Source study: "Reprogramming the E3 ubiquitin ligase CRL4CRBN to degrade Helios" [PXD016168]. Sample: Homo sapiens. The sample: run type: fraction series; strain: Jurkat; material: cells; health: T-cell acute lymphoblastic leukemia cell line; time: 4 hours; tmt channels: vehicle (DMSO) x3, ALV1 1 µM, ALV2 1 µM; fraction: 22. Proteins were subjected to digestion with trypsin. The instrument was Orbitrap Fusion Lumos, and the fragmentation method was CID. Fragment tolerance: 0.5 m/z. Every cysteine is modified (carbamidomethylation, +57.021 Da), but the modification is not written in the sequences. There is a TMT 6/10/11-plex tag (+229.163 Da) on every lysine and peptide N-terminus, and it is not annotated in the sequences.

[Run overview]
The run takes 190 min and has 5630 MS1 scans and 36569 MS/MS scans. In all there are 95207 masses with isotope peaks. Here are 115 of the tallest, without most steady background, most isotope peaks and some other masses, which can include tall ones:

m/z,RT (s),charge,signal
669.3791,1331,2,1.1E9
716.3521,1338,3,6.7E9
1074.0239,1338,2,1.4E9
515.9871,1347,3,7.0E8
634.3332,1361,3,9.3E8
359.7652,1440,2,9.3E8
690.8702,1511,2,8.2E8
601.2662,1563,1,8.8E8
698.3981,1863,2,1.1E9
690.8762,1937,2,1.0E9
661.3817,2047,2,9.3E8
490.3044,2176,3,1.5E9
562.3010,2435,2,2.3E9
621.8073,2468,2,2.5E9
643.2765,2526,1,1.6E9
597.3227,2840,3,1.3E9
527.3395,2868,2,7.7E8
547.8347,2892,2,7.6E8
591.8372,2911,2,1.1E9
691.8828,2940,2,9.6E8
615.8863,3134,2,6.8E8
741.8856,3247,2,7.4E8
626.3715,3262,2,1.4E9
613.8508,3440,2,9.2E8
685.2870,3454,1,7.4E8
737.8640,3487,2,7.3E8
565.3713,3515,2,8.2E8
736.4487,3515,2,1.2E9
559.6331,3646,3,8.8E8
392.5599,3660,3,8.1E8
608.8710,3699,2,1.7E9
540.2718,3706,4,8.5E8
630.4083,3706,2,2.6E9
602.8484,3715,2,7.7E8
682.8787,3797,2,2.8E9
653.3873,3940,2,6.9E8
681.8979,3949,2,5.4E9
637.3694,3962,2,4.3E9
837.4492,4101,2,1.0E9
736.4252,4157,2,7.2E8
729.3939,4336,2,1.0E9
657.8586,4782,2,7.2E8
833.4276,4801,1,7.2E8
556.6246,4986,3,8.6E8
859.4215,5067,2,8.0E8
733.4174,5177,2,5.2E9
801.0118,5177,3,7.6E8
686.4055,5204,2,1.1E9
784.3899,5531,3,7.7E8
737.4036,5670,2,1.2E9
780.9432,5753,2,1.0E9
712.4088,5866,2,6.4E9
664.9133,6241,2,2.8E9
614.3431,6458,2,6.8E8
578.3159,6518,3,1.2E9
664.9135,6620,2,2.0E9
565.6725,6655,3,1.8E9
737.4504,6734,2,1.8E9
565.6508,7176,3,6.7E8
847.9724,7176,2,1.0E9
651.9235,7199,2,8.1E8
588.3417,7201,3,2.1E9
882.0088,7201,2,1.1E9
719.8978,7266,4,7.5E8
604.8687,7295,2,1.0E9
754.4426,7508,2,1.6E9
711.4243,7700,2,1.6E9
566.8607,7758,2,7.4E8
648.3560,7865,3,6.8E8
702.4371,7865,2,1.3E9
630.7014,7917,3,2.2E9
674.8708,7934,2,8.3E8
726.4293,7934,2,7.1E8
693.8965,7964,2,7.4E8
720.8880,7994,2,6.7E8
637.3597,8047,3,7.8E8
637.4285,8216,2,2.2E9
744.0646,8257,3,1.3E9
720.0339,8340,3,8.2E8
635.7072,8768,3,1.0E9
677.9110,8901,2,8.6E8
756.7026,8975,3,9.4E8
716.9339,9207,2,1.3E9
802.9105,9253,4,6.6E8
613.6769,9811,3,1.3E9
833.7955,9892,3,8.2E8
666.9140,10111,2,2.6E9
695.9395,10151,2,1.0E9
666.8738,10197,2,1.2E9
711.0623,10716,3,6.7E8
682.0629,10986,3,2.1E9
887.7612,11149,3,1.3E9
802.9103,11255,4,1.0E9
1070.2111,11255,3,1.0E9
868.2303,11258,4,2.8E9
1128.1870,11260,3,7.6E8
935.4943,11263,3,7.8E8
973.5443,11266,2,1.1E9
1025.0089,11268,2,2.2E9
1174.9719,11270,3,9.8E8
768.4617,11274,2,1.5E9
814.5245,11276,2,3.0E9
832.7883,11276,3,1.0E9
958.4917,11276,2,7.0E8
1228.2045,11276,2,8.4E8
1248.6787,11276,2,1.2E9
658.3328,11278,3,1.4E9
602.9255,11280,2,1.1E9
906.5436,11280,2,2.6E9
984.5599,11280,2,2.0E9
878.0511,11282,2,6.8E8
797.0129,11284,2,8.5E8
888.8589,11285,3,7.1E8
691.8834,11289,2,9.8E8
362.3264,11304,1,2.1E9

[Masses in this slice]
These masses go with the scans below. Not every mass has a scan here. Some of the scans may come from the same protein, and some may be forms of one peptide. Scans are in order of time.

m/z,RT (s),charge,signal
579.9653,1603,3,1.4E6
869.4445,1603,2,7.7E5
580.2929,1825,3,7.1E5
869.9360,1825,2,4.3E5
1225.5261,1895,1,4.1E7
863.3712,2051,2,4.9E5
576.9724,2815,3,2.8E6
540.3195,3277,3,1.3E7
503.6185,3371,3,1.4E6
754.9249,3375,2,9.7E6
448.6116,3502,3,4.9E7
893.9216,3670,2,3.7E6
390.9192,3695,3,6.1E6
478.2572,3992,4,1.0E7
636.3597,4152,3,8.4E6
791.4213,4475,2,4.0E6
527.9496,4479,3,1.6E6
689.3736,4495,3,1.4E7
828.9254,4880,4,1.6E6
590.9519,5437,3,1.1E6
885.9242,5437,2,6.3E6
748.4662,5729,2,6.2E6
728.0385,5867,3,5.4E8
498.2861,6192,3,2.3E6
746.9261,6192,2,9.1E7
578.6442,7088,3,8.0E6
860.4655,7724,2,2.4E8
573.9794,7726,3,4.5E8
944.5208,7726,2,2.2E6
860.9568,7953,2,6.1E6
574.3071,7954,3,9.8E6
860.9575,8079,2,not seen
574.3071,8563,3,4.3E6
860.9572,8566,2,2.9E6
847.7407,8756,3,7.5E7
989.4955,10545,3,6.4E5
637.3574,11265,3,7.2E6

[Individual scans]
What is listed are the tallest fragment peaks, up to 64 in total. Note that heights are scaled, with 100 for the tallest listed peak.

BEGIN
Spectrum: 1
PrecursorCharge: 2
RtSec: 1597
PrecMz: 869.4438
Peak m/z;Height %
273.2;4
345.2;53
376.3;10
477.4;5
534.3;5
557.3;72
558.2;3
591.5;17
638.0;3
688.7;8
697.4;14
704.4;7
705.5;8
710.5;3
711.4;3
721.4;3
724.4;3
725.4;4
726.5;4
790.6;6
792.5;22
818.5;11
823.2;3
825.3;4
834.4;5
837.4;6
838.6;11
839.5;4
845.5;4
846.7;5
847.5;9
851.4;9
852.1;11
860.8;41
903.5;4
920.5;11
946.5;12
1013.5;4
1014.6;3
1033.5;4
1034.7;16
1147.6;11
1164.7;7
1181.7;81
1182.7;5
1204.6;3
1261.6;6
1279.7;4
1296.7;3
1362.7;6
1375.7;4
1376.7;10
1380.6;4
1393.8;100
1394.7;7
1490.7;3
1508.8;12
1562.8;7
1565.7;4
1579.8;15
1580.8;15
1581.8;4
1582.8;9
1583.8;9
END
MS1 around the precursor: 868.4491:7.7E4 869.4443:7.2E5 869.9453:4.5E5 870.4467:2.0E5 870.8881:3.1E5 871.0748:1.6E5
Best candidate: DPDFNQSNGGTK
Estimated probability: 0.99
Alternative assignments: n/a
Protein: Ubiquitin carboxyl-terminal hydrolase 48 (USP48, Q86UV5)
Ions assigned: [(345.2, "b1"), (376.3, "y1"), (477.4, "y2"), (534.3, "y3"), (557.3, "b3"), (558.2, "b3 isotope"), (591.5, "y4"), (697.4, "y11 2+"), (704.4, "b4"), (705.5, "y5"), (792.5, "y6"), (818.5, "b5"), (860.8, "parent-H2O 2+"), (903.5, "y7-NH3"), (920.5, "y7"), (946.5, "b6"), (1033.5, "b7"), (1034.7, "y8"), (1147.6, "b8"), (1164.7, "y9-NH3"), (1181.7, "y9"), (1182.7, "y9 isotope"), (1204.6, "b9"), (1261.6, "b10"), (1279.7, "y10-NH3"), (1296.7, "y10"), (1362.7, "b11"), (1375.7, "y11-H2O"), (1376.7, "y11-NH3"), (1393.8, "y11"), (1394.7, "y11 isotope")]

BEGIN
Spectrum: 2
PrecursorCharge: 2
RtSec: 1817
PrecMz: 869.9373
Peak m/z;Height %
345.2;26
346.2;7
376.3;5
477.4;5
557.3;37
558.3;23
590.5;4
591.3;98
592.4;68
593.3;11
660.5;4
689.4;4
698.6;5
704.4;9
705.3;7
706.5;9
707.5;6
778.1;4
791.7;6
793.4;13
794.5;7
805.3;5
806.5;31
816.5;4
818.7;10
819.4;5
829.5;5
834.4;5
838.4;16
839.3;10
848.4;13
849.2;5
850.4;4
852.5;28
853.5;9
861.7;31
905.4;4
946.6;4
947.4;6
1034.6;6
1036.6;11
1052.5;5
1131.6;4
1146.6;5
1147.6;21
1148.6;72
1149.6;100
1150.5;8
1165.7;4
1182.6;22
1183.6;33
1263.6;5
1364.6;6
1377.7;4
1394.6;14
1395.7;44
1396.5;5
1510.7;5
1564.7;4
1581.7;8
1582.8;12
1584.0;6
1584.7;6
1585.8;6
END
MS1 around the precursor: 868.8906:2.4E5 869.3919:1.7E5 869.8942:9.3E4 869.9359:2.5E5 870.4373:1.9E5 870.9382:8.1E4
Against scan 1, the neutral mass is about 0.99 Da heavier. Recurring here: scan 1's b1, b3, b4, b5, b6, y1, y2 and y4.
Best candidate: DPDFNQSN[+0.9840]GGTK
Estimated probability: 0.98
Alternative assignments: n/a
Protein: Ubiquitin carboxyl-terminal hydrolase 48 (USP48, Q86UV5)
Ions assigned: [(345.2, "b1"), (376.3, "y1"), (477.4, "y2"), (557.3, "b3"), (591.3, "y4"), (704.4, "b4"), (706.5, "y5"), (793.4, "y6"), (794.5, "y6 isotope"), (818.7, "b5"), (946.6, "b6"), (1131.6, "b8-NH3"), (1148.6, "b8"), (1165.7, "y9-NH3"), (1182.6, "y9"), (1377.7, "y11-NH3"), (1394.6, "y11")]

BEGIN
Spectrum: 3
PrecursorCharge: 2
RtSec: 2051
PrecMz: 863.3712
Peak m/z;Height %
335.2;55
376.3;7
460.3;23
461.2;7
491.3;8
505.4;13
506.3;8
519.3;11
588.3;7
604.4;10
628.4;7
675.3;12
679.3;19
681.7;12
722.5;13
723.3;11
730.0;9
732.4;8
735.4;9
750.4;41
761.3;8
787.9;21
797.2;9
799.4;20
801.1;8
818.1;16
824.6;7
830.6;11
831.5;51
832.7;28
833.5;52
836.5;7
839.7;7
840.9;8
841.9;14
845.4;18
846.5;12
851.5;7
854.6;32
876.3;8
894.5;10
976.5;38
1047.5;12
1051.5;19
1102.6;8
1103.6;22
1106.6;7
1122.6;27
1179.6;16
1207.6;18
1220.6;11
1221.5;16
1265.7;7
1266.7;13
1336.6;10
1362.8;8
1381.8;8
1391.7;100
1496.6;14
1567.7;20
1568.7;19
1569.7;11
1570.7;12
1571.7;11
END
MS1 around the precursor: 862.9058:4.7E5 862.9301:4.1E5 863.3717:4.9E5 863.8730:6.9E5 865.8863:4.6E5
Best candidate: CECAPGFAGPDCR
Estimated probability: 0.99
Alternative assignments: n/a
Protein: Protein jagged-1 (JAG1, P78504) (or a close relative)
Ions assigned: [(335.2, "y2"), (491.3, "a2"), (519.3, "b2"), (604.4, "y5"), (675.3, "y6"), (679.3, "b3"), (722.5, "a4"), (732.4, "b4-H2O"), (750.4, "b4"), (854.6, "parent-H2O 2+"), (976.5, "y9"), (1047.5, "y10"), (1051.5, "b7"), (1122.6, "b8"), (1179.6, "b9"), (1207.6, "y11"), (1336.6, "y12"), (1391.7, "b11")]

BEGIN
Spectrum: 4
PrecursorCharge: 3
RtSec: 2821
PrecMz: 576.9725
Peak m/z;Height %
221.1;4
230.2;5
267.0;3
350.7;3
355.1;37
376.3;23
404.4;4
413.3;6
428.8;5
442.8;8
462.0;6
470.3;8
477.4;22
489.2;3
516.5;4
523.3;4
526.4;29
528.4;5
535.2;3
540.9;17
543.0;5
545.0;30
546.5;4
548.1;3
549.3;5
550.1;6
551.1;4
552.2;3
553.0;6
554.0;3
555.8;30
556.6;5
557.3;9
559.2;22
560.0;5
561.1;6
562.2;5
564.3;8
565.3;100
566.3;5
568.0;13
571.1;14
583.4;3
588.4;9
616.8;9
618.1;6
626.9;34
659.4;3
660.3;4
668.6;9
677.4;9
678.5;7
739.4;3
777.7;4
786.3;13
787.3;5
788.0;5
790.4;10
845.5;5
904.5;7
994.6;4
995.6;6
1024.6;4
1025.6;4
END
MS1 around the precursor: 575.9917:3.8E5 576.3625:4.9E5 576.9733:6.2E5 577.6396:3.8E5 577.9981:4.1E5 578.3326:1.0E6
Best candidate: SLCSLNM[+15.9949]NSTK
Estimated probability: 0.99
Alternative assignments: n/a
Protein: C-Maf-inducing protein (CMIP, Q8IY22)
Ions assigned: [(376.3, "y1"), (470.3, "y6 2+"), (477.4, "y2"), (526.4, "b7 2+"), (564.3, "y3"), (571.1, "parent-H2O 3+"), (583.4, "b8 2+"), (626.9, "b9 2+"), (659.4, "b4-H2O"), (668.6, "b10-H2O 2+"), (677.4, "b4"), (790.4, "b5"), (904.5, "b6")]

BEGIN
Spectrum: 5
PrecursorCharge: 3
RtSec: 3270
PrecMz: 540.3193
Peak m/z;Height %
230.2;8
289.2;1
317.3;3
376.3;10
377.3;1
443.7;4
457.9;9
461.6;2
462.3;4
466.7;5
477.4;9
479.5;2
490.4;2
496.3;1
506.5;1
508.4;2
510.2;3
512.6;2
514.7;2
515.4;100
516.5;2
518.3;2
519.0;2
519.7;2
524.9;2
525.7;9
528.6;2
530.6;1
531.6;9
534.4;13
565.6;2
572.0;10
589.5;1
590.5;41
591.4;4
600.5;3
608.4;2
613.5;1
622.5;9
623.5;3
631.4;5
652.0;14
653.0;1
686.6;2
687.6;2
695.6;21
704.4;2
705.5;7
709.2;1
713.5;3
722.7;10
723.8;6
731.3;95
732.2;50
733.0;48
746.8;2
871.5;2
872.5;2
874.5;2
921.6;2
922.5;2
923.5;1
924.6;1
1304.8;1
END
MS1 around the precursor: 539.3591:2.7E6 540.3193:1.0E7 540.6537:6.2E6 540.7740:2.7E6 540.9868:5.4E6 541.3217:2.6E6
Best candidate: SFSHRANLTK
Estimated probability: 0.99
Alternative assignments: n/a
Protein: Zinc finger protein 286A (ZNF286A, Q9HBT8) (or a close relative)
Ions assigned: [(317.3, "b1"), (376.3, "y1"), (377.3, "y1 isotope"), (466.7, "y6 2+"), (477.4, "y2"), (515.4, "b7 2+"), (534.4, "parent-H2O 3+"), (572.0, "b8 2+"), (590.5, "y3"), (591.4, "y3 isotope"), (622.5, "b9 2+"), (652.0, "y9 2+")]

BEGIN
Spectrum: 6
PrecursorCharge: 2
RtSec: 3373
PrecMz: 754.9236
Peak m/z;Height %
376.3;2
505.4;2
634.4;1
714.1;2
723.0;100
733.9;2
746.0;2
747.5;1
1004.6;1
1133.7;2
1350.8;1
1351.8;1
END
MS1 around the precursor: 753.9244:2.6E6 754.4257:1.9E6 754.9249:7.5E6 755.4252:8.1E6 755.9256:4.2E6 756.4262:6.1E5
Best candidate: GLM[+15.9949]SQLEEK
Estimated probability: 0.90
Alternative assignments: n/a
Protein: Kinesin-like protein KIFC1 (KIFC1, Q9BW19)
Ions assigned: [(376.3, "y1"), (505.4, "y2"), (1004.6, "b7"), (1133.7, "b8")]

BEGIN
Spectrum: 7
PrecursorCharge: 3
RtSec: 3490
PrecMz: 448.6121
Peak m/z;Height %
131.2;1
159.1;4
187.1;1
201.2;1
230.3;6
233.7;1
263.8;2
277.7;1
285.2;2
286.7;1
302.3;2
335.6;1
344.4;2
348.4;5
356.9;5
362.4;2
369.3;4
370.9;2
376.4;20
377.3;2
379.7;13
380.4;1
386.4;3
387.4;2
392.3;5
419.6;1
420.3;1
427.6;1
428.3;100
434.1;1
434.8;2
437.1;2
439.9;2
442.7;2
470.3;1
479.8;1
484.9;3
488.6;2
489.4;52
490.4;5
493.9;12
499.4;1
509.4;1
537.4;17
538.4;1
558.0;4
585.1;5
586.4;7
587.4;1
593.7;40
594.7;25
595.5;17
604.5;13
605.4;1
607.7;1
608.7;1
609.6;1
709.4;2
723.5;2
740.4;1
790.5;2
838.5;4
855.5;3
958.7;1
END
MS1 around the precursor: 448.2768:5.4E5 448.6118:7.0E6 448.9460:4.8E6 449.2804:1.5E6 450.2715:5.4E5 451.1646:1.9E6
Best candidate: RPAWDLK
Estimated probability: 0.99
Alternative assignments: n/a
Protein: Kinesin-like protein KIFC1 (KIFC1, Q9BW19)
Ions assigned: [(159.1, "imm. W"), (370.9, "b4 2+"), (376.4, "y1"), (377.3, "y1 isotope"), (386.4, "b1"), (428.3, "b5 2+"), (442.7, "parent-H2O 3+"), (484.9, "b6 2+"), (489.4, "y2"), (490.4, "y2 isotope"), (537.4, "b3-NH3"), (538.4, "b3-NH3 isotope"), (586.4, "y3-H2O"), (587.4, "y3-H2O isotope"), (604.5, "y3"), (605.4, "y3 isotope"), (790.5, "y4"), (838.5, "b5-NH3"), (855.5, "b5")]

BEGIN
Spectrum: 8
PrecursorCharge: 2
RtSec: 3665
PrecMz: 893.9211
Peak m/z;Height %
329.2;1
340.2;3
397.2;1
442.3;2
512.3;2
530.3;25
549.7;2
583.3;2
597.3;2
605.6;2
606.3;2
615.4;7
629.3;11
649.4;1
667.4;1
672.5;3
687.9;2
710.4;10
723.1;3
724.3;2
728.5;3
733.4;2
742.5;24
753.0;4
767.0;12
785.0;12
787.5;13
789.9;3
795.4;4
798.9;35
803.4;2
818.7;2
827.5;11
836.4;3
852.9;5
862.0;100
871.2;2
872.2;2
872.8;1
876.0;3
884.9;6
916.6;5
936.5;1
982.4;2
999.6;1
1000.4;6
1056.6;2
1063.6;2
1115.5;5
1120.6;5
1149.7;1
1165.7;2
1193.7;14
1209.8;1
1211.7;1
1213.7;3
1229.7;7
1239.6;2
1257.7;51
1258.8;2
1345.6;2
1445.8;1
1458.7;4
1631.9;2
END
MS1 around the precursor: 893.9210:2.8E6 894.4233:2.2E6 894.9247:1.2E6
Best candidate: VLTEDEM[+15.9949]GHPEIGD
Estimated probability: 0.99
Alternative assignments: n/a
Protein: Farnesyl pyrophosphate synthase (FDPS, P14324)
Ions assigned: [(530.3, "y5"), (629.3, "b9 2+"), (667.4, "y6"), (672.5, "b4"), (742.5, "b11 2+"), (787.5, "b5"), (798.9, "b12 2+"), (827.5, "b13 2+"), (884.9, "parent-H2O 2+"), (916.6, "b6"), (982.4, "y9-H2O"), (1000.4, "y9"), (1063.6, "b7"), (1115.5, "y10"), (1120.6, "b8"), (1229.7, "a9"), (1239.6, "b9-H2O"), (1257.7, "b9"), (1258.8, "b9 isotope"), (1458.7, "y13")]

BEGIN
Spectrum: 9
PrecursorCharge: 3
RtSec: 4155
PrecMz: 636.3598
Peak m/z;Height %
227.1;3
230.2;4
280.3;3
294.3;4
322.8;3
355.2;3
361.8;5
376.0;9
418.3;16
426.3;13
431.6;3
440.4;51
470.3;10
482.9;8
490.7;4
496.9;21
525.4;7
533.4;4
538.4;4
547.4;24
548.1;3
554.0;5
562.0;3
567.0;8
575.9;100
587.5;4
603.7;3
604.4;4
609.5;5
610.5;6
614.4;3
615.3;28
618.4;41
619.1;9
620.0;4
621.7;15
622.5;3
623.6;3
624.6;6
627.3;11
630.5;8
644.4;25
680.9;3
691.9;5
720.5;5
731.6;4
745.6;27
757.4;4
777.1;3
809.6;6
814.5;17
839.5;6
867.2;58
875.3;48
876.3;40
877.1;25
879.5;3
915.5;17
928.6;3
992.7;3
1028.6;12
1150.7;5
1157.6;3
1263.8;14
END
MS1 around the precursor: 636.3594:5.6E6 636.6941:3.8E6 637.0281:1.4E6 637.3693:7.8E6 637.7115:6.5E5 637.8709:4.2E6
Best candidate: KYELTGLPEQDR
Estimated probability: 0.99
Alternative assignments: n/a
Protein: Isoform 4 of Tyrosine-protein kinase ABL2 (ABL2, P42684-4)
Ions assigned: [(294.3, "b1 2+"), (322.8, "y5 2+"), (376.0, "b2 2+"), (418.3, "y3"), (440.4, "b3 2+"), (496.9, "b4 2+"), (547.4, "y4 or b5 2+"), (567.0, "b6-H2O 2+"), (575.9, "b6 2+"), (587.5, "b1"), (627.3, "y5-NH3"), (630.5, "parent-H2O 3+"), (644.4, "y5"), (680.9, "b8 2+"), (745.6, "b9 2+"), (757.4, "y6"), (809.6, "b10 2+"), (814.5, "y7"), (867.2, "b11 2+"), (879.5, "b3"), (915.5, "y8"), (992.7, "b4"), (1028.6, "y9"), (1150.7, "b6"), (1157.6, "y10"), (1263.8, "b7")]

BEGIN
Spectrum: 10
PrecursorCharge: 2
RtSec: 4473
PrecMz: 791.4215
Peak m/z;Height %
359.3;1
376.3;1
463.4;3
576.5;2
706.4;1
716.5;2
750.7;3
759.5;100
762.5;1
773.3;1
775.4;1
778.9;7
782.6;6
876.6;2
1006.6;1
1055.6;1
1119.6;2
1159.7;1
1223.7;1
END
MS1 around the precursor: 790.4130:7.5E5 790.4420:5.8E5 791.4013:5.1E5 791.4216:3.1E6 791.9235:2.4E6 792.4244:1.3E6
Best candidate: EAM[+15.9949]ENWISK
Estimated probability: 0.90
Alternative assignments: n/a
Protein: WD repeat, SAM and U-box domain-containing protein 1 (WDSUB1, Q8N9V3)
Ions assigned: [(376.3, "y1"), (463.4, "y2"), (576.5, "y3"), (706.4, "b4"), (782.6, "parent-H2O 2+"), (1006.6, "b6"), (1119.6, "b7")]

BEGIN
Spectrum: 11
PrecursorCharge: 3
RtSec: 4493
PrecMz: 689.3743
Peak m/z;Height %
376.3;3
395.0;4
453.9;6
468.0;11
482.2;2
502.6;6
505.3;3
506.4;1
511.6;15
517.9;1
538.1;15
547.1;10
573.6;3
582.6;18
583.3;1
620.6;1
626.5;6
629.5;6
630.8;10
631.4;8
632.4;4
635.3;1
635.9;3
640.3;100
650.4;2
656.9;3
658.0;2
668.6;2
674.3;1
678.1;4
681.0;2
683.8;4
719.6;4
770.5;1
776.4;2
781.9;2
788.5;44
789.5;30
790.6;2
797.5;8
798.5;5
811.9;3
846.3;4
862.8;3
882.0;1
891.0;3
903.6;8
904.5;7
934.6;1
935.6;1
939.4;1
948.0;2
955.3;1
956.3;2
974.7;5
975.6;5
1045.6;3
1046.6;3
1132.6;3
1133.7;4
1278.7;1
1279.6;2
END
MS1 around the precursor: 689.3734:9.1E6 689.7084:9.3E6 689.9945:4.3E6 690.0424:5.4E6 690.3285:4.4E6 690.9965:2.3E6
Best candidate: LSGAAPAHSAADPWEK
Estimated probability: 0.99
Alternative assignments: n/a
Protein: Protein PIMREG (PIMREG, Q9BSJ6)
Ions assigned: [(376.3, "y1"), (395.0, "y4 2+"), (468.0, "b8 2+"), (505.3, "y2"), (506.4, "y2 isotope"), (511.6, "b9 2+"), (538.1, "b10-H2O 2+"), (547.1, "b10 2+"), (582.6, "b11 2+"), (626.5, "y9-H2O 2+"), (629.5, "b5"), (630.8, "b12-H2O 2+"), (640.3, "b12 2+"), (719.6, "y11 2+"), (788.5, "y4"), (797.5, "b7"), (798.5, "b7 isotope"), (862.8, "y15 2+"), (903.6, "y5"), (934.6, "b8"), (974.7, "y6"), (1045.6, "y7"), (1132.6, "y8"), (1278.7, "b12")]

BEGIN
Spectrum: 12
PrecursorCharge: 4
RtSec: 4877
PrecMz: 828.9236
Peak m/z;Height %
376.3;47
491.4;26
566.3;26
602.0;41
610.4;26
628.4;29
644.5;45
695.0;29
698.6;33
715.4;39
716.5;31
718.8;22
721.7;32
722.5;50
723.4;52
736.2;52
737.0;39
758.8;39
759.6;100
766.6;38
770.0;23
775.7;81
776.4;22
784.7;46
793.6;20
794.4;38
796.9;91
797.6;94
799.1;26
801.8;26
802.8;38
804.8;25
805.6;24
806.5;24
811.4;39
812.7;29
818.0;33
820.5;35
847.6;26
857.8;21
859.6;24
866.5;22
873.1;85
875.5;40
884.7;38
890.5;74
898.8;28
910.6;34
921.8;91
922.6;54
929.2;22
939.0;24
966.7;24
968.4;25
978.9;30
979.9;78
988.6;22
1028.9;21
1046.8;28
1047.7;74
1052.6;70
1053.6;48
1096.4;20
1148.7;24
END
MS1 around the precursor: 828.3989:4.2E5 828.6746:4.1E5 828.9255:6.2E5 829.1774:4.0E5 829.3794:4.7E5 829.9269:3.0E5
Best candidate: WLDESTPTKPIDNHACLCSHDK via the M+1 peak
Estimated probability: 0.50
Alternative assignments: WLDESTPTKPIDN[+0.9840]HACLCSHDK [0.35]
The extra dalton could be deamidation or an isotope peak.
Protein: Ubiquitin carboxyl-terminal hydrolase 48 (USP48, Q86UV5)
Ions assigned under the best match: [(376.3, "y1"), (491.4, "y2"), (610.4, "y3-H2O or y8 2+"), (628.4, "y3"), (644.5, "b3"), (698.6, "b14 3+"), (715.4, "y4"), (775.7, "b16 3+"), (793.6, "y11 2+"), (875.5, "y5"), (890.5, "y19 3+"), (898.8, "y13 2+"), (921.8, "b12 2+"), (978.9, "b13 2+"), (988.6, "y6"), (1148.7, "y7")]

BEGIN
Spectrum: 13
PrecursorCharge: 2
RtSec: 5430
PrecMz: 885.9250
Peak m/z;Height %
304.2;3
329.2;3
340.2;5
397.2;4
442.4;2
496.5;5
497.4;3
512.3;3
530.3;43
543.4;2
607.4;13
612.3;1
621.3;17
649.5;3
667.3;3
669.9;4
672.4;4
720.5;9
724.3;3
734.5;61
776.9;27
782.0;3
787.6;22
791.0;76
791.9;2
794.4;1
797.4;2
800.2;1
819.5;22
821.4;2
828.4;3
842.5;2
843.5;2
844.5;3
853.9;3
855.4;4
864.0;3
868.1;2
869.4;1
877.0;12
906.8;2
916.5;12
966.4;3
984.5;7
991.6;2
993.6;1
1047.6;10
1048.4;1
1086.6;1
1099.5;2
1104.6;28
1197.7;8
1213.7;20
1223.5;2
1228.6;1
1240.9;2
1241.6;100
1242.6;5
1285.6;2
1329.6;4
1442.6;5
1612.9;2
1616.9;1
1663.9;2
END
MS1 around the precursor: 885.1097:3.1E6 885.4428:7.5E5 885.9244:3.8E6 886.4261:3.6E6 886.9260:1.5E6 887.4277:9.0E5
Compared with scan 8, this peptide measures about 15.99 Da lighter. Recurring here: scan 8's b4, b5, b6, y5 and y6. Moved by the same mass, divided by the ion's charge: scan 8's b7 to 1047.6, b8 to 1104.6, b9 to 1241.6, b9 2+ to 621.3, b11 2+ to 734.5.
Best candidate: VLTEDEMGHPEIGD
Estimated probability: 0.99
Alternative assignments: n/a
Protein: Farnesyl pyrophosphate synthase (FDPS, P14324)
Ions assigned: [(304.2, "y3"), (329.2, "b1"), (442.4, "b2"), (512.3, "y5-H2O"), (530.3, "y5"), (543.4, "b3"), (621.3, "b9 2+"), (649.5, "y6-H2O"), (667.3, "y6"), (669.9, "b10 2+"), (672.4, "b4"), (724.3, "y7"), (734.5, "b11 2+"), (787.6, "b5"), (791.0, "b12 2+"), (819.5, "b13 2+"), (855.4, "y8"), (877.0, "parent-H2O 2+"), (916.5, "b6"), (966.4, "y9-H2O"), (984.5, "y9"), (1047.6, "b7"), (1048.4, "b7 isotope"), (1086.6, "b8-H2O"), (1099.5, "y10"), (1104.6, "b8"), (1213.7, "a9"), (1241.6, "b9"), (1242.6, "b9 isotope"), (1329.6, "y12"), (1442.6, "y13")]

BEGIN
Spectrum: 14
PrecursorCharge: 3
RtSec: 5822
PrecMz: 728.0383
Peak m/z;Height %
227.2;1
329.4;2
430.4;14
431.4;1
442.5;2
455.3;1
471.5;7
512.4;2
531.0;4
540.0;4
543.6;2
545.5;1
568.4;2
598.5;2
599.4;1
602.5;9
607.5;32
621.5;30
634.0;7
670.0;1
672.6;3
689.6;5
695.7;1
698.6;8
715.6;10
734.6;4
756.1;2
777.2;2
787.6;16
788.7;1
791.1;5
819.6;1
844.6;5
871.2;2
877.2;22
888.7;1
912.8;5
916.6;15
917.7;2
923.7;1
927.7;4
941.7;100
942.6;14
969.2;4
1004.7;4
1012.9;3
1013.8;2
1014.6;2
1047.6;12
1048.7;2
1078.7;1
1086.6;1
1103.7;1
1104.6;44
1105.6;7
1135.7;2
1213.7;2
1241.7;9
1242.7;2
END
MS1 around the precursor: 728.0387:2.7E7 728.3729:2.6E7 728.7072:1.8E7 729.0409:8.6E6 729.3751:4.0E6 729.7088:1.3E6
Against scan 13, the neutral mass is about 411.26 Da heavier. Recurring here: scan 13's b5, b6, b7, b8, b9, b9 2+, b11 2+ and b12 2+. Moved by the same mass: that scan's y3 to 715.6 (y7 here), y5 to 941.7 (y9 here), y6 to 1078.7 (y10 here), y7 to 1135.7 (y11 here).
Best candidate: VLTEDEMGHPEIGDAIAR
Estimated probability: 0.99
Alternative assignments: n/a
Protein: Farnesyl pyrophosphate synthase (FDPS, P14324)
Ions assigned: [(430.4, "y4"), (431.4, "y4 isotope"), (442.5, "b2"), (471.5, "y9 2+"), (531.0, "y10-H2O 2+"), (540.0, "y10 2+"), (568.4, "y11 2+"), (602.5, "y6"), (621.5, "b9 2+"), (634.0, "y12 2+"), (672.6, "b4"), (689.6, "y13-H2O 2+"), (715.6, "y7"), (734.6, "b11 2+"), (756.1, "y14 2+"), (787.6, "b5"), (788.7, "b5 isotope"), (791.1, "b12 2+"), (844.6, "y8"), (877.2, "b14 2+"), (912.8, "b15 2+"), (916.6, "b6"), (917.7, "b6 isotope"), (927.7, "y17 2+"), (941.7, "y9"), (942.6, "y9 isotope"), (969.2, "b16 2+"), (1004.7, "b17 2+"), (1047.6, "b7"), (1048.7, "b7 isotope"), (1078.7, "y10"), (1104.6, "b8"), (1105.6, "b8 isotope"), (1135.7, "y11"), (1241.7, "b9"), (1242.7, "b9 isotope")]

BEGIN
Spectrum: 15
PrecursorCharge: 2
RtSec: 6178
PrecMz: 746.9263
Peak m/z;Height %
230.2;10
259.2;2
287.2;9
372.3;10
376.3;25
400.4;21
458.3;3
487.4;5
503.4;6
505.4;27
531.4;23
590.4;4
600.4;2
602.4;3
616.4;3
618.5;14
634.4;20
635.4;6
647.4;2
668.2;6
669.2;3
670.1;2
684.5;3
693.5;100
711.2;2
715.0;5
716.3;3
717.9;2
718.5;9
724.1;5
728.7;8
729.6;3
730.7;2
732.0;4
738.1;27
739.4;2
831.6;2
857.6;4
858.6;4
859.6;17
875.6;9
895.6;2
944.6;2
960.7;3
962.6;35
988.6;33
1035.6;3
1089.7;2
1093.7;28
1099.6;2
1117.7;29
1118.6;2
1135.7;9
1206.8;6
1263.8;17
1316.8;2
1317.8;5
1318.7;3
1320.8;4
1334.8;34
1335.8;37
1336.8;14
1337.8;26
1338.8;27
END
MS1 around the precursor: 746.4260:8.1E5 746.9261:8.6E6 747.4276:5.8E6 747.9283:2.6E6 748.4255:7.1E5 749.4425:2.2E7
Relative to scan 6, the neutral mass is about 15.99 Da lighter. Recurring here: that scan's y1 and y2. Shifted by that mass: scan 6's b7 to 988.6, b8 to 1117.7.
Best candidate: GLMSQLEEK
Estimated probability: 0.99
Alternative assignments: n/a
Protein: Kinesin-like protein KIFC1 (KIFC1, Q9BW19)
Ions assigned: [(259.2, "a1"), (287.2, "b1"), (372.3, "a2"), (376.3, "y1"), (400.4, "b2"), (487.4, "y2-H2O"), (503.4, "a3"), (505.4, "y2"), (531.4, "b3"), (590.4, "a4"), (600.4, "b4-H2O"), (616.4, "y3-H2O"), (618.5, "b4"), (634.4, "y3"), (635.4, "y3 isotope"), (718.5, "a5"), (738.1, "parent-H2O 2+"), (831.6, "a6"), (857.6, "y5-H2O"), (858.6, "y5-NH3"), (859.6, "b6"), (875.6, "y5"), (944.6, "y6-H2O"), (960.7, "a7"), (962.6, "y6"), (988.6, "b7"), (1089.7, "a8"), (1093.7, "y7"), (1099.6, "b8-H2O"), (1117.7, "b8"), (1118.6, "b8 isotope"), (1206.8, "y8")]

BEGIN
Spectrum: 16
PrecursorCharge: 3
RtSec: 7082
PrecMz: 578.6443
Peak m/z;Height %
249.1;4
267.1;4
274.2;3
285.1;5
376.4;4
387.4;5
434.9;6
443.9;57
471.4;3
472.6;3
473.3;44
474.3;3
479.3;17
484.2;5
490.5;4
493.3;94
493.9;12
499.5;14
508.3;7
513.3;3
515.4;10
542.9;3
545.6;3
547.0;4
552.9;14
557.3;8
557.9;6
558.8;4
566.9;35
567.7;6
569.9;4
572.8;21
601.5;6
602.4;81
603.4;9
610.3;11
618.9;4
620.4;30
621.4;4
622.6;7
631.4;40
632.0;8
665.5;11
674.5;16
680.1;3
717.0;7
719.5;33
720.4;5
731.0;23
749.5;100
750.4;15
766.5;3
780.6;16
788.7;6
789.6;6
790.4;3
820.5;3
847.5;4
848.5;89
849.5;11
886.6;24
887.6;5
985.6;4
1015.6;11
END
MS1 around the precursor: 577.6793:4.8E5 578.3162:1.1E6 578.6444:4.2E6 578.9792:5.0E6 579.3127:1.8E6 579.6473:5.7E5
Best candidate: QDFVQ[+0.9840]HFSQIVR
Estimated probability: 0.99
Alternative assignments: n/a
Protein: Farnesyl pyrophosphate synthase (FDPS, P14324)
Ions assigned: [(274.2, "y2"), (387.4, "y3"), (443.9, "y7 2+"), (473.3, "b2"), (474.3, "b2 isotope"), (493.3, "b6 2+"), (499.5, "y8-H2O 2+"), (508.3, "y8 2+"), (515.4, "y4"), (566.9, "b7 2+"), (572.8, "parent-H2O 3+"), (602.4, "y5"), (610.3, "b8 2+"), (620.4, "b3"), (621.4, "b3 isotope"), (631.4, "y10 2+"), (665.5, "b9-H2O 2+"), (674.5, "b9 2+"), (719.5, "b4"), (720.4, "b4 isotope"), (731.0, "b10 2+"), (749.5, "y6"), (750.4, "y6 isotope"), (780.6, "b11 2+"), (820.5, "a5"), (848.5, "b5"), (849.5, "b5 isotope"), (886.6, "y7"), (887.6, "y7 isotope"), (985.6, "b6"), (1015.6, "y8")]

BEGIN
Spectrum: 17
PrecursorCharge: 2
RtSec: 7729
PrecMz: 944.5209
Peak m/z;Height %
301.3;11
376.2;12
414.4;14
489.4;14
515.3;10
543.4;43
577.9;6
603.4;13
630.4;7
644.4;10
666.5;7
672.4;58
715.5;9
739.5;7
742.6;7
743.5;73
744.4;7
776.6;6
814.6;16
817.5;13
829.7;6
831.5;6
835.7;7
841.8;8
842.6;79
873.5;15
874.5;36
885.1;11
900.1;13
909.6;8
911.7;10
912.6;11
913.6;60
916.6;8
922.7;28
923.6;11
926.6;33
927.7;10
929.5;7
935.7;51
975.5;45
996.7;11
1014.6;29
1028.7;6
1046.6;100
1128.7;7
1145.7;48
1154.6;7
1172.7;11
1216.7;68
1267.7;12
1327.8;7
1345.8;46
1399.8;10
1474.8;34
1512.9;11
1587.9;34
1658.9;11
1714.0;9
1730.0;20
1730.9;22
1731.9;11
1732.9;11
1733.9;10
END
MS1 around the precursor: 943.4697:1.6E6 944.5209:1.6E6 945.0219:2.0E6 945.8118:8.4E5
Best candidate: ALEEAVATGTLNLSNR
Estimated probability: 0.99
Alternative assignments: n/a
Protein: Leucine-rich repeat and calponin homology domain-containing protein 4 (LRCH4, O75427)
Ions assigned: [(301.3, "b1"), (376.2, "y3"), (414.4, "b2"), (489.4, "y4"), (515.3, "a3"), (543.4, "b3"), (603.4, "y5"), (644.4, "a4"), (672.4, "b4"), (715.5, "a5"), (743.5, "b5"), (744.4, "b5 isotope"), (814.6, "a6"), (817.5, "y7"), (842.6, "b6"), (874.5, "y8"), (913.6, "b7"), (935.7, "parent-H2O 2+"), (975.5, "y9"), (996.7, "b8-H2O"), (1014.6, "b8"), (1028.7, "y10-H2O"), (1046.6, "y10"), (1128.7, "y11-NH3"), (1145.7, "y11"), (1154.6, "b10-H2O"), (1172.7, "b10"), (1216.7, "y12"), (1267.7, "b11-H2O"), (1327.8, "y13-H2O"), (1345.8, "y13"), (1399.8, "b12"), (1474.8, "y14"), (1512.9, "b13"), (1587.9, "y15"), (1714.0, "b15")]

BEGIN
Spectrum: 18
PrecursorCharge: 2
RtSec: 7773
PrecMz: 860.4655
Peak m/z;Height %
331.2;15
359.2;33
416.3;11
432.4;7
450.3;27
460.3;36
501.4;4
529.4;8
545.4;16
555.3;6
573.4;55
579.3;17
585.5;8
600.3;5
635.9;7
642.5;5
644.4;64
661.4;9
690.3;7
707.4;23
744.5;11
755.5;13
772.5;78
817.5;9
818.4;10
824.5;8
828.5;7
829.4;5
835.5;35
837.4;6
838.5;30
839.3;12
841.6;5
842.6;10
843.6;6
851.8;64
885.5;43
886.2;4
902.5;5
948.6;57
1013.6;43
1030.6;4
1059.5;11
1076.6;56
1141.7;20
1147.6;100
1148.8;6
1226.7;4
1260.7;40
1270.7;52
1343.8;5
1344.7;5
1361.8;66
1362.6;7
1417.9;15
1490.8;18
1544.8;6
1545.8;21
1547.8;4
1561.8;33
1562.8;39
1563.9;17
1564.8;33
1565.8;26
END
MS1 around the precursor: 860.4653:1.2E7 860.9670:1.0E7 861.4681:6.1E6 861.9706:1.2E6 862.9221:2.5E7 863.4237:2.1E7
Best candidate: ETLAQLQQEFQR
Estimated probability: 0.99
Alternative assignments: n/a
Protein: Prefoldin subunit 6 (PFDN6, O15212)
Ions assigned: [(331.2, "a1"), (359.2, "b1"), (450.3, "y3"), (460.3, "b2"), (545.4, "a3"), (555.3, "b3-H2O"), (573.4, "b3"), (579.3, "y4"), (644.4, "b4"), (690.3, "y5-NH3"), (707.4, "y5"), (744.5, "a5"), (755.5, "b5-NH3"), (772.5, "b5"), (817.5, "y6-H2O"), (818.4, "y6-NH3"), (835.5, "y6"), (851.8, "parent-H2O 2+"), (885.5, "b6"), (948.6, "y7"), (1013.6, "b7"), (1059.5, "y8-NH3"), (1076.6, "y8"), (1141.7, "b8"), (1147.6, "y9"), (1148.8, "y9 isotope"), (1260.7, "y10"), (1270.7, "b9"), (1343.8, "y11-H2O"), (1344.7, "y11-NH3"), (1361.8, "y11"), (1362.6, "y11 isotope"), (1417.9, "b10"), (1545.8, "b11")]

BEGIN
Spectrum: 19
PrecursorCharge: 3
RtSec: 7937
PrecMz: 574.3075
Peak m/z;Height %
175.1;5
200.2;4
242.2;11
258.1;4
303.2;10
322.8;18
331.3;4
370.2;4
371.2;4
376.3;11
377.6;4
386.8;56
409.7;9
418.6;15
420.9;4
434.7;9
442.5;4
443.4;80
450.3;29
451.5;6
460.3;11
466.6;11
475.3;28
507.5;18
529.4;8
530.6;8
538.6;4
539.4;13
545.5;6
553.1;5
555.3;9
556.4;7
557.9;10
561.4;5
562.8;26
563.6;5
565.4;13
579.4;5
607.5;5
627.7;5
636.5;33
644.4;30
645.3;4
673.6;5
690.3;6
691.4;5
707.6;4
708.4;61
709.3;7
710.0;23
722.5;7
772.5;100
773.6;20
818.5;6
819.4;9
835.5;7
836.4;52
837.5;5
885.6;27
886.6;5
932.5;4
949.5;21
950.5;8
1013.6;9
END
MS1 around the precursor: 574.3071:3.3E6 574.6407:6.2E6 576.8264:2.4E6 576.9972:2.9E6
Against scan 18, this peptide measures about 0.98 Da heavier. Recurring here: that scan's b2, b4, b5, b6, b7, y3 and y4.
Best candidate: ETLAQLQQ[+0.9840]EFQR
Estimated probability: 0.99
Alternative assignments: n/a
Protein: Prefoldin subunit 6 (PFDN6, O15212)
Ions assigned: [(175.1, "y1"), (303.2, "y2"), (322.8, "b4 2+"), (331.3, "a1"), (386.8, "b5 2+"), (409.7, "y6-H2O 2+"), (418.6, "y6 2+"), (443.4, "b6 2+"), (450.3, "y3"), (451.5, "y3 isotope"), (460.3, "b2"), (475.3, "y7 2+"), (507.5, "b7 2+"), (539.4, "y8 2+"), (545.5, "a3"), (555.3, "b3-H2O"), (561.4, "y4-H2O"), (579.4, "y4"), (636.5, "b9 2+"), (644.4, "b4"), (645.3, "b4 isotope"), (690.3, "y5-H2O"), (708.4, "y5"), (709.3, "y5 isotope"), (710.0, "b10 2+"), (772.5, "b5"), (773.6, "b5 isotope"), (818.5, "y6-H2O"), (819.4, "y6-NH3"), (836.4, "y6"), (837.5, "y6 isotope"), (885.6, "b6"), (886.6, "b6 isotope"), (932.5, "y7-NH3"), (949.5, "y7"), (950.5, "y7 isotope"), (1013.6, "b7")]

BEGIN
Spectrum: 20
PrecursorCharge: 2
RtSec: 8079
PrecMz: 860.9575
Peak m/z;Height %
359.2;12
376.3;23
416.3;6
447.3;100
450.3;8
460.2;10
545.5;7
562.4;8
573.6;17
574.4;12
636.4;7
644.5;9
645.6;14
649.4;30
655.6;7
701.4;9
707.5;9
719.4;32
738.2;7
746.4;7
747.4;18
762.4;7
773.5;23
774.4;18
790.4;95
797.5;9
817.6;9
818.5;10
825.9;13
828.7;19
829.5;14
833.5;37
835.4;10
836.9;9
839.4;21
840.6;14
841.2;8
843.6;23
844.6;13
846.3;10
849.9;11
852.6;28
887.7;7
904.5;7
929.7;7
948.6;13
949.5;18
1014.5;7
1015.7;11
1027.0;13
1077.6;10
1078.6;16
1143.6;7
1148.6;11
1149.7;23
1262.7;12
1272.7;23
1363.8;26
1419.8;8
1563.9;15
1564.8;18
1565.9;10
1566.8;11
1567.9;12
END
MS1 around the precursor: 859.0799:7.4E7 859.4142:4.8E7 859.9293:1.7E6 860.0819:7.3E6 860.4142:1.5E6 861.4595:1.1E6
Same neutral mass as scan 19, at another charge, but 2 min later. A modification may sit on another residue here, which would move the fragments between the two sites. The peaks in common include that scan's b2, b4 and y3.
Best candidate: ETLAQ[+0.9840]LQQEFQR
Estimated probability: 0.98
Alternative assignments: n/a
Protein: Prefoldin subunit 6 (PFDN6, O15212)
Ions assigned: [(359.2, "b1"), (450.3, "y3"), (460.2, "b2"), (545.5, "a3"), (562.4, "y4-NH3"), (573.6, "b3"), (644.5, "b4"), (707.5, "y5"), (773.5, "b5"), (818.5, "y6-NH3"), (835.4, "y6"), (948.6, "y7"), (1014.5, "b7"), (1077.6, "y8"), (1148.6, "y9")]

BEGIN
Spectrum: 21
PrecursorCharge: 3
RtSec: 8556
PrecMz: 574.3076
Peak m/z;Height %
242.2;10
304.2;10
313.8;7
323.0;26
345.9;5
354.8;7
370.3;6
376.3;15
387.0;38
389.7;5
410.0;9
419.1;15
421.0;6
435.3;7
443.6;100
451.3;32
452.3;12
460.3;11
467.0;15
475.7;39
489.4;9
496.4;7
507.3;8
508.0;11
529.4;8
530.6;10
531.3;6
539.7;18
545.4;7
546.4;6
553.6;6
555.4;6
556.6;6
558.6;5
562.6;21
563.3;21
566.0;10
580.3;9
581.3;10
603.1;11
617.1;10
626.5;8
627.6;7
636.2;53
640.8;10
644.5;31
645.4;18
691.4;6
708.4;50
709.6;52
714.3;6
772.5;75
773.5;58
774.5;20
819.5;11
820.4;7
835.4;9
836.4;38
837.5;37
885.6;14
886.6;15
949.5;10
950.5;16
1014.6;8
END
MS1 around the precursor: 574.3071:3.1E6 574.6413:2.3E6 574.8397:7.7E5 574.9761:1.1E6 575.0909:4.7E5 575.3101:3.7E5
Same precursor as scan 19, but 10 min later. A modification may sit on another residue here, which would move the fragments between the two sites. Recurring here: that scan's b9 2+, b10 2+, y5, y6, y6 2+, y7, y7 2+ and y8 2+.
Best candidate: ETLAQLQQEFQ[+0.9840]R
Estimated probability: 0.98
Alternative assignments: n/a
Protein: Prefoldin subunit 6 (PFDN6, O15212)
Ions assigned: [(304.2, "y2"), (323.0, "b4 2+"), (354.8, "y5 2+"), (387.0, "b5 2+"), (419.1, "y6 2+"), (443.6, "b6 2+"), (451.3, "y3"), (452.3, "y3 isotope"), (460.3, "b2"), (475.7, "y7 2+"), (539.7, "y8 2+"), (545.4, "a3"), (555.4, "b3-H2O"), (562.6, "b8-H2O 2+"), (563.3, "y4-NH3"), (566.0, "y9-H2O 2+"), (580.3, "y4"), (626.5, "b4-H2O"), (636.2, "b9 2+"), (644.5, "b4"), (691.4, "y5-NH3"), (708.4, "y5"), (709.6, "b10 2+"), (772.5, "b5"), (819.5, "y6-NH3"), (820.4, "y6-NH3 isotope"), (836.4, "y6"), (885.6, "b6"), (949.5, "y7")]

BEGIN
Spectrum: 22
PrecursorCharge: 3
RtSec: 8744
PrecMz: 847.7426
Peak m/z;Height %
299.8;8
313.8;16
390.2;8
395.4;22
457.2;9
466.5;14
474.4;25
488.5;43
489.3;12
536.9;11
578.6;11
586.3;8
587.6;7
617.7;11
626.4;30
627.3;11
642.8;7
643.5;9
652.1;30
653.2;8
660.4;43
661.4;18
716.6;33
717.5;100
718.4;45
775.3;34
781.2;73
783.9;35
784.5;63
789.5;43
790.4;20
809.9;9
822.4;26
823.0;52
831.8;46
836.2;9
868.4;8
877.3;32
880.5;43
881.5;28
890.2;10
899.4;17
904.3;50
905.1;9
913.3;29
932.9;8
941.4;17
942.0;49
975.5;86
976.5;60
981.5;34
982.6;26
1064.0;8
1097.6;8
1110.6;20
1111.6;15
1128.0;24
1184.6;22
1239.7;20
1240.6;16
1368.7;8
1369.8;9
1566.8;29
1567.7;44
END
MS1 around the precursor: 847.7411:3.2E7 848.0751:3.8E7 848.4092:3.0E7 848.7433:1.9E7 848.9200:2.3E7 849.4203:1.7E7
Best candidate: CVHYWPTEEETYGPFQIR
Estimated probability: 0.99
Alternative assignments: n/a
Protein: Tyrosine-protein phosphatase non-receptor type 7 (PTPN7, P35236)
Ions assigned: [(313.8, "b3 2+"), (390.2, "b1"), (395.4, "b4 2+"), (488.5, "b5 2+"), (536.9, "b6 2+"), (587.6, "b7 2+"), (626.4, "b3"), (627.3, "b3 isotope"), (642.8, "b8-H2O 2+"), (652.1, "b8 2+"), (660.4, "y5"), (661.4, "y5 isotope"), (716.6, "b9 2+"), (717.5, "y6"), (718.4, "y6 isotope"), (781.2, "b10 2+"), (783.9, "y13 2+"), (789.5, "b4"), (790.4, "b4 isotope"), (822.4, "b11-H2O 2+"), (831.8, "b11 2+"), (877.3, "y14 2+"), (880.5, "y7"), (881.5, "y7 isotope"), (913.3, "b12 2+"), (941.4, "b13 2+"), (975.5, "b5"), (976.5, "b5 isotope"), (981.5, "y8"), (982.6, "y8 isotope"), (1110.6, "y9"), (1111.6, "y9 isotope"), (1128.0, "b16 2+"), (1239.7, "y10"), (1240.6, "y10 isotope"), (1368.7, "y11"), (1369.8, "y11 isotope"), (1566.8, "y13")]

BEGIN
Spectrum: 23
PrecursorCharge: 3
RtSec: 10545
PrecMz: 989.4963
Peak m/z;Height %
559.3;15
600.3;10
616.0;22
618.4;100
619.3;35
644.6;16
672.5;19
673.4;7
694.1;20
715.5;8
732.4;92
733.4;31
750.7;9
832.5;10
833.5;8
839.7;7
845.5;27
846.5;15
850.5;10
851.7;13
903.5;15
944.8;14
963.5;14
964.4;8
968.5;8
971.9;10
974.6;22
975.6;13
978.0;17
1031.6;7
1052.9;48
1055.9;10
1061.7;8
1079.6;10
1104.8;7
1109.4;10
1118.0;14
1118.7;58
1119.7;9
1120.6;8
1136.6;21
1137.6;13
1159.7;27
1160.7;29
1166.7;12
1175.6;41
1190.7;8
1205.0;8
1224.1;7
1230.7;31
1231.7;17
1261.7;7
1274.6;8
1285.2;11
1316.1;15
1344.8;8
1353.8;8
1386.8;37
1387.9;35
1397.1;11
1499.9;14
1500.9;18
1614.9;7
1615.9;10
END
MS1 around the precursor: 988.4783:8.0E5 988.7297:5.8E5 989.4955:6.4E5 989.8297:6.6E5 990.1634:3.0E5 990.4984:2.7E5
Best candidate: ETVLCAAGQAGVLDSEGSFLNPTTGSR
Estimated probability: 0.99
Alternative assignments: n/a
Protein: Rho guanine nucleotide exchange factor 3 (ARHGEF3, Q9NR81)
Ions assigned: [(559.3, "b3"), (600.3, "y6-H2O"), (616.0, "b10 2+"), (618.4, "y6"), (619.3, "y6 isotope"), (672.5, "b4"), (673.4, "b4 isotope"), (715.5, "y7-NH3"), (732.4, "y7"), (733.4, "y7 isotope"), (750.7, "b13 2+"), (832.5, "b5"), (845.5, "y8"), (846.5, "y8 isotope"), (851.7, "b15 2+"), (903.5, "b6"), (944.8, "b17 2+"), (968.5, "y19 2+"), (974.6, "b7"), (975.6, "b7 isotope"), (1031.6, "b8"), (1052.9, "b19-H2O 2+"), (1061.7, "b19 2+"), (1079.6, "y10"), (1118.0, "b20 2+"), (1136.6, "y11"), (1137.6, "y11 isotope"), (1159.7, "b9"), (1205.0, "y24 2+"), (1230.7, "b10"), (1231.7, "b10 isotope"), (1386.8, "b12"), (1387.9, "b12 isotope"), (1499.9, "b13"), (1614.9, "b14")]

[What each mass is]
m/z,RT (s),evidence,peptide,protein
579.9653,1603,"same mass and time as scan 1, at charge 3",DPDFNQSNGGTK,USP48
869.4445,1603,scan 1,DPDFNQSNGGTK,USP48
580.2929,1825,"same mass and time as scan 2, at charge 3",DPDFNQSN[+0.9840]GGTK,USP48
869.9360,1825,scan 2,DPDFNQSN[+0.9840]GGTK,USP48
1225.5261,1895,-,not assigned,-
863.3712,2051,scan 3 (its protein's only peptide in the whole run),CECAPGFAGPDCR,JAG1 (or a close relative) (rests on one peptide)
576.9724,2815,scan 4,SLCSLNM[+15.9949]NSTK,CMIP
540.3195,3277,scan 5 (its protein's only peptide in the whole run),SFSHRANLTK,ZNF286A (or a close relative) (rests on one peptide)
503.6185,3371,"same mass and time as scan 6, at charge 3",GLM[+15.9949]SQLEEK,KIFC1
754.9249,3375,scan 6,GLM[+15.9949]SQLEEK,KIFC1
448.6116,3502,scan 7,RPAWDLK,KIFC1
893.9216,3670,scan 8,VLTEDEM[+15.9949]GHPEIGD,FDPS
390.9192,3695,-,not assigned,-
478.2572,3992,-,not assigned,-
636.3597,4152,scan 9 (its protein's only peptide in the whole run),KYELTGLPEQDR,ABL2 (rests on one peptide)
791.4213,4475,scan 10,EAM[+15.9949]ENWISK,WDSUB1
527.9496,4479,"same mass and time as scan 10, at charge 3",EAM[+15.9949]ENWISK,WDSUB1
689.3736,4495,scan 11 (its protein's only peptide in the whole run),LSGAAPAHSAADPWEK,PIMREG (rests on one peptide)
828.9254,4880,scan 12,WLDESTPTKPIDNHACLCSHDK via the M+1 peak (uncertain),USP48
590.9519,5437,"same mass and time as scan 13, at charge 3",VLTEDEMGHPEIGD,FDPS
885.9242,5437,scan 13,VLTEDEMGHPEIGD,FDPS
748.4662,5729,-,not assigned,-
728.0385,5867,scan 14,VLTEDEMGHPEIGDAIAR,FDPS
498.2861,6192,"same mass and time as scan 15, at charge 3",GLMSQLEEK,KIFC1
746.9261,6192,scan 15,GLMSQLEEK,KIFC1
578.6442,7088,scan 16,QDFVQ[+0.9840]HFSQIVR,FDPS
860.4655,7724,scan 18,ETLAQLQQEFQR,PFDN6
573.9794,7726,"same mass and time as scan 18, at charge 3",ETLAQLQQEFQR,PFDN6
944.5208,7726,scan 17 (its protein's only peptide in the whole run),ALEEAVATGTLNLSNR,LRCH4 (rests on one peptide)
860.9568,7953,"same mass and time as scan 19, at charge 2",ETLAQLQQ[+0.9840]EFQR,PFDN6
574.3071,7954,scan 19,ETLAQLQQ[+0.9840]EFQR,PFDN6
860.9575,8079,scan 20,ETLAQ[+0.9840]LQQEFQR,PFDN6
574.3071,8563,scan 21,ETLAQLQQEFQ[+0.9840]R,PFDN6
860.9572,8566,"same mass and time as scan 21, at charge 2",ETLAQLQQEFQ[+0.9840]R,PFDN6
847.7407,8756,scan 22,CVHYWPTEEETYGPFQIR,PTPN7
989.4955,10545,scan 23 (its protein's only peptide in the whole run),ETVLCAAGQAGVLDSEGSFLNPTTGSR,ARHGEF3 (rests on one peptide)
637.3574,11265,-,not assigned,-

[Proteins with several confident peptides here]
- Scans 1, 2 and 12: 2 peptides of Ubiquitin carboxyl-terminal hydrolase 48 (USP48, Q86UV5). These scans cover residues 497-518 and 904-915 of its 1035 residues.
- Scans 6, 7 and 15: 2 peptides of Kinesin-like protein KIFC1 (KIFC1, Q9BW19). These scans cover residues 134-140 and 243-251 of its 673 residues.
- Scans 8, 13, 14 and 16: 3 peptides of Farnesyl pyrophosphate synthase (FDPS, P14324). These scans cover residues 81-110 of its 419 residues.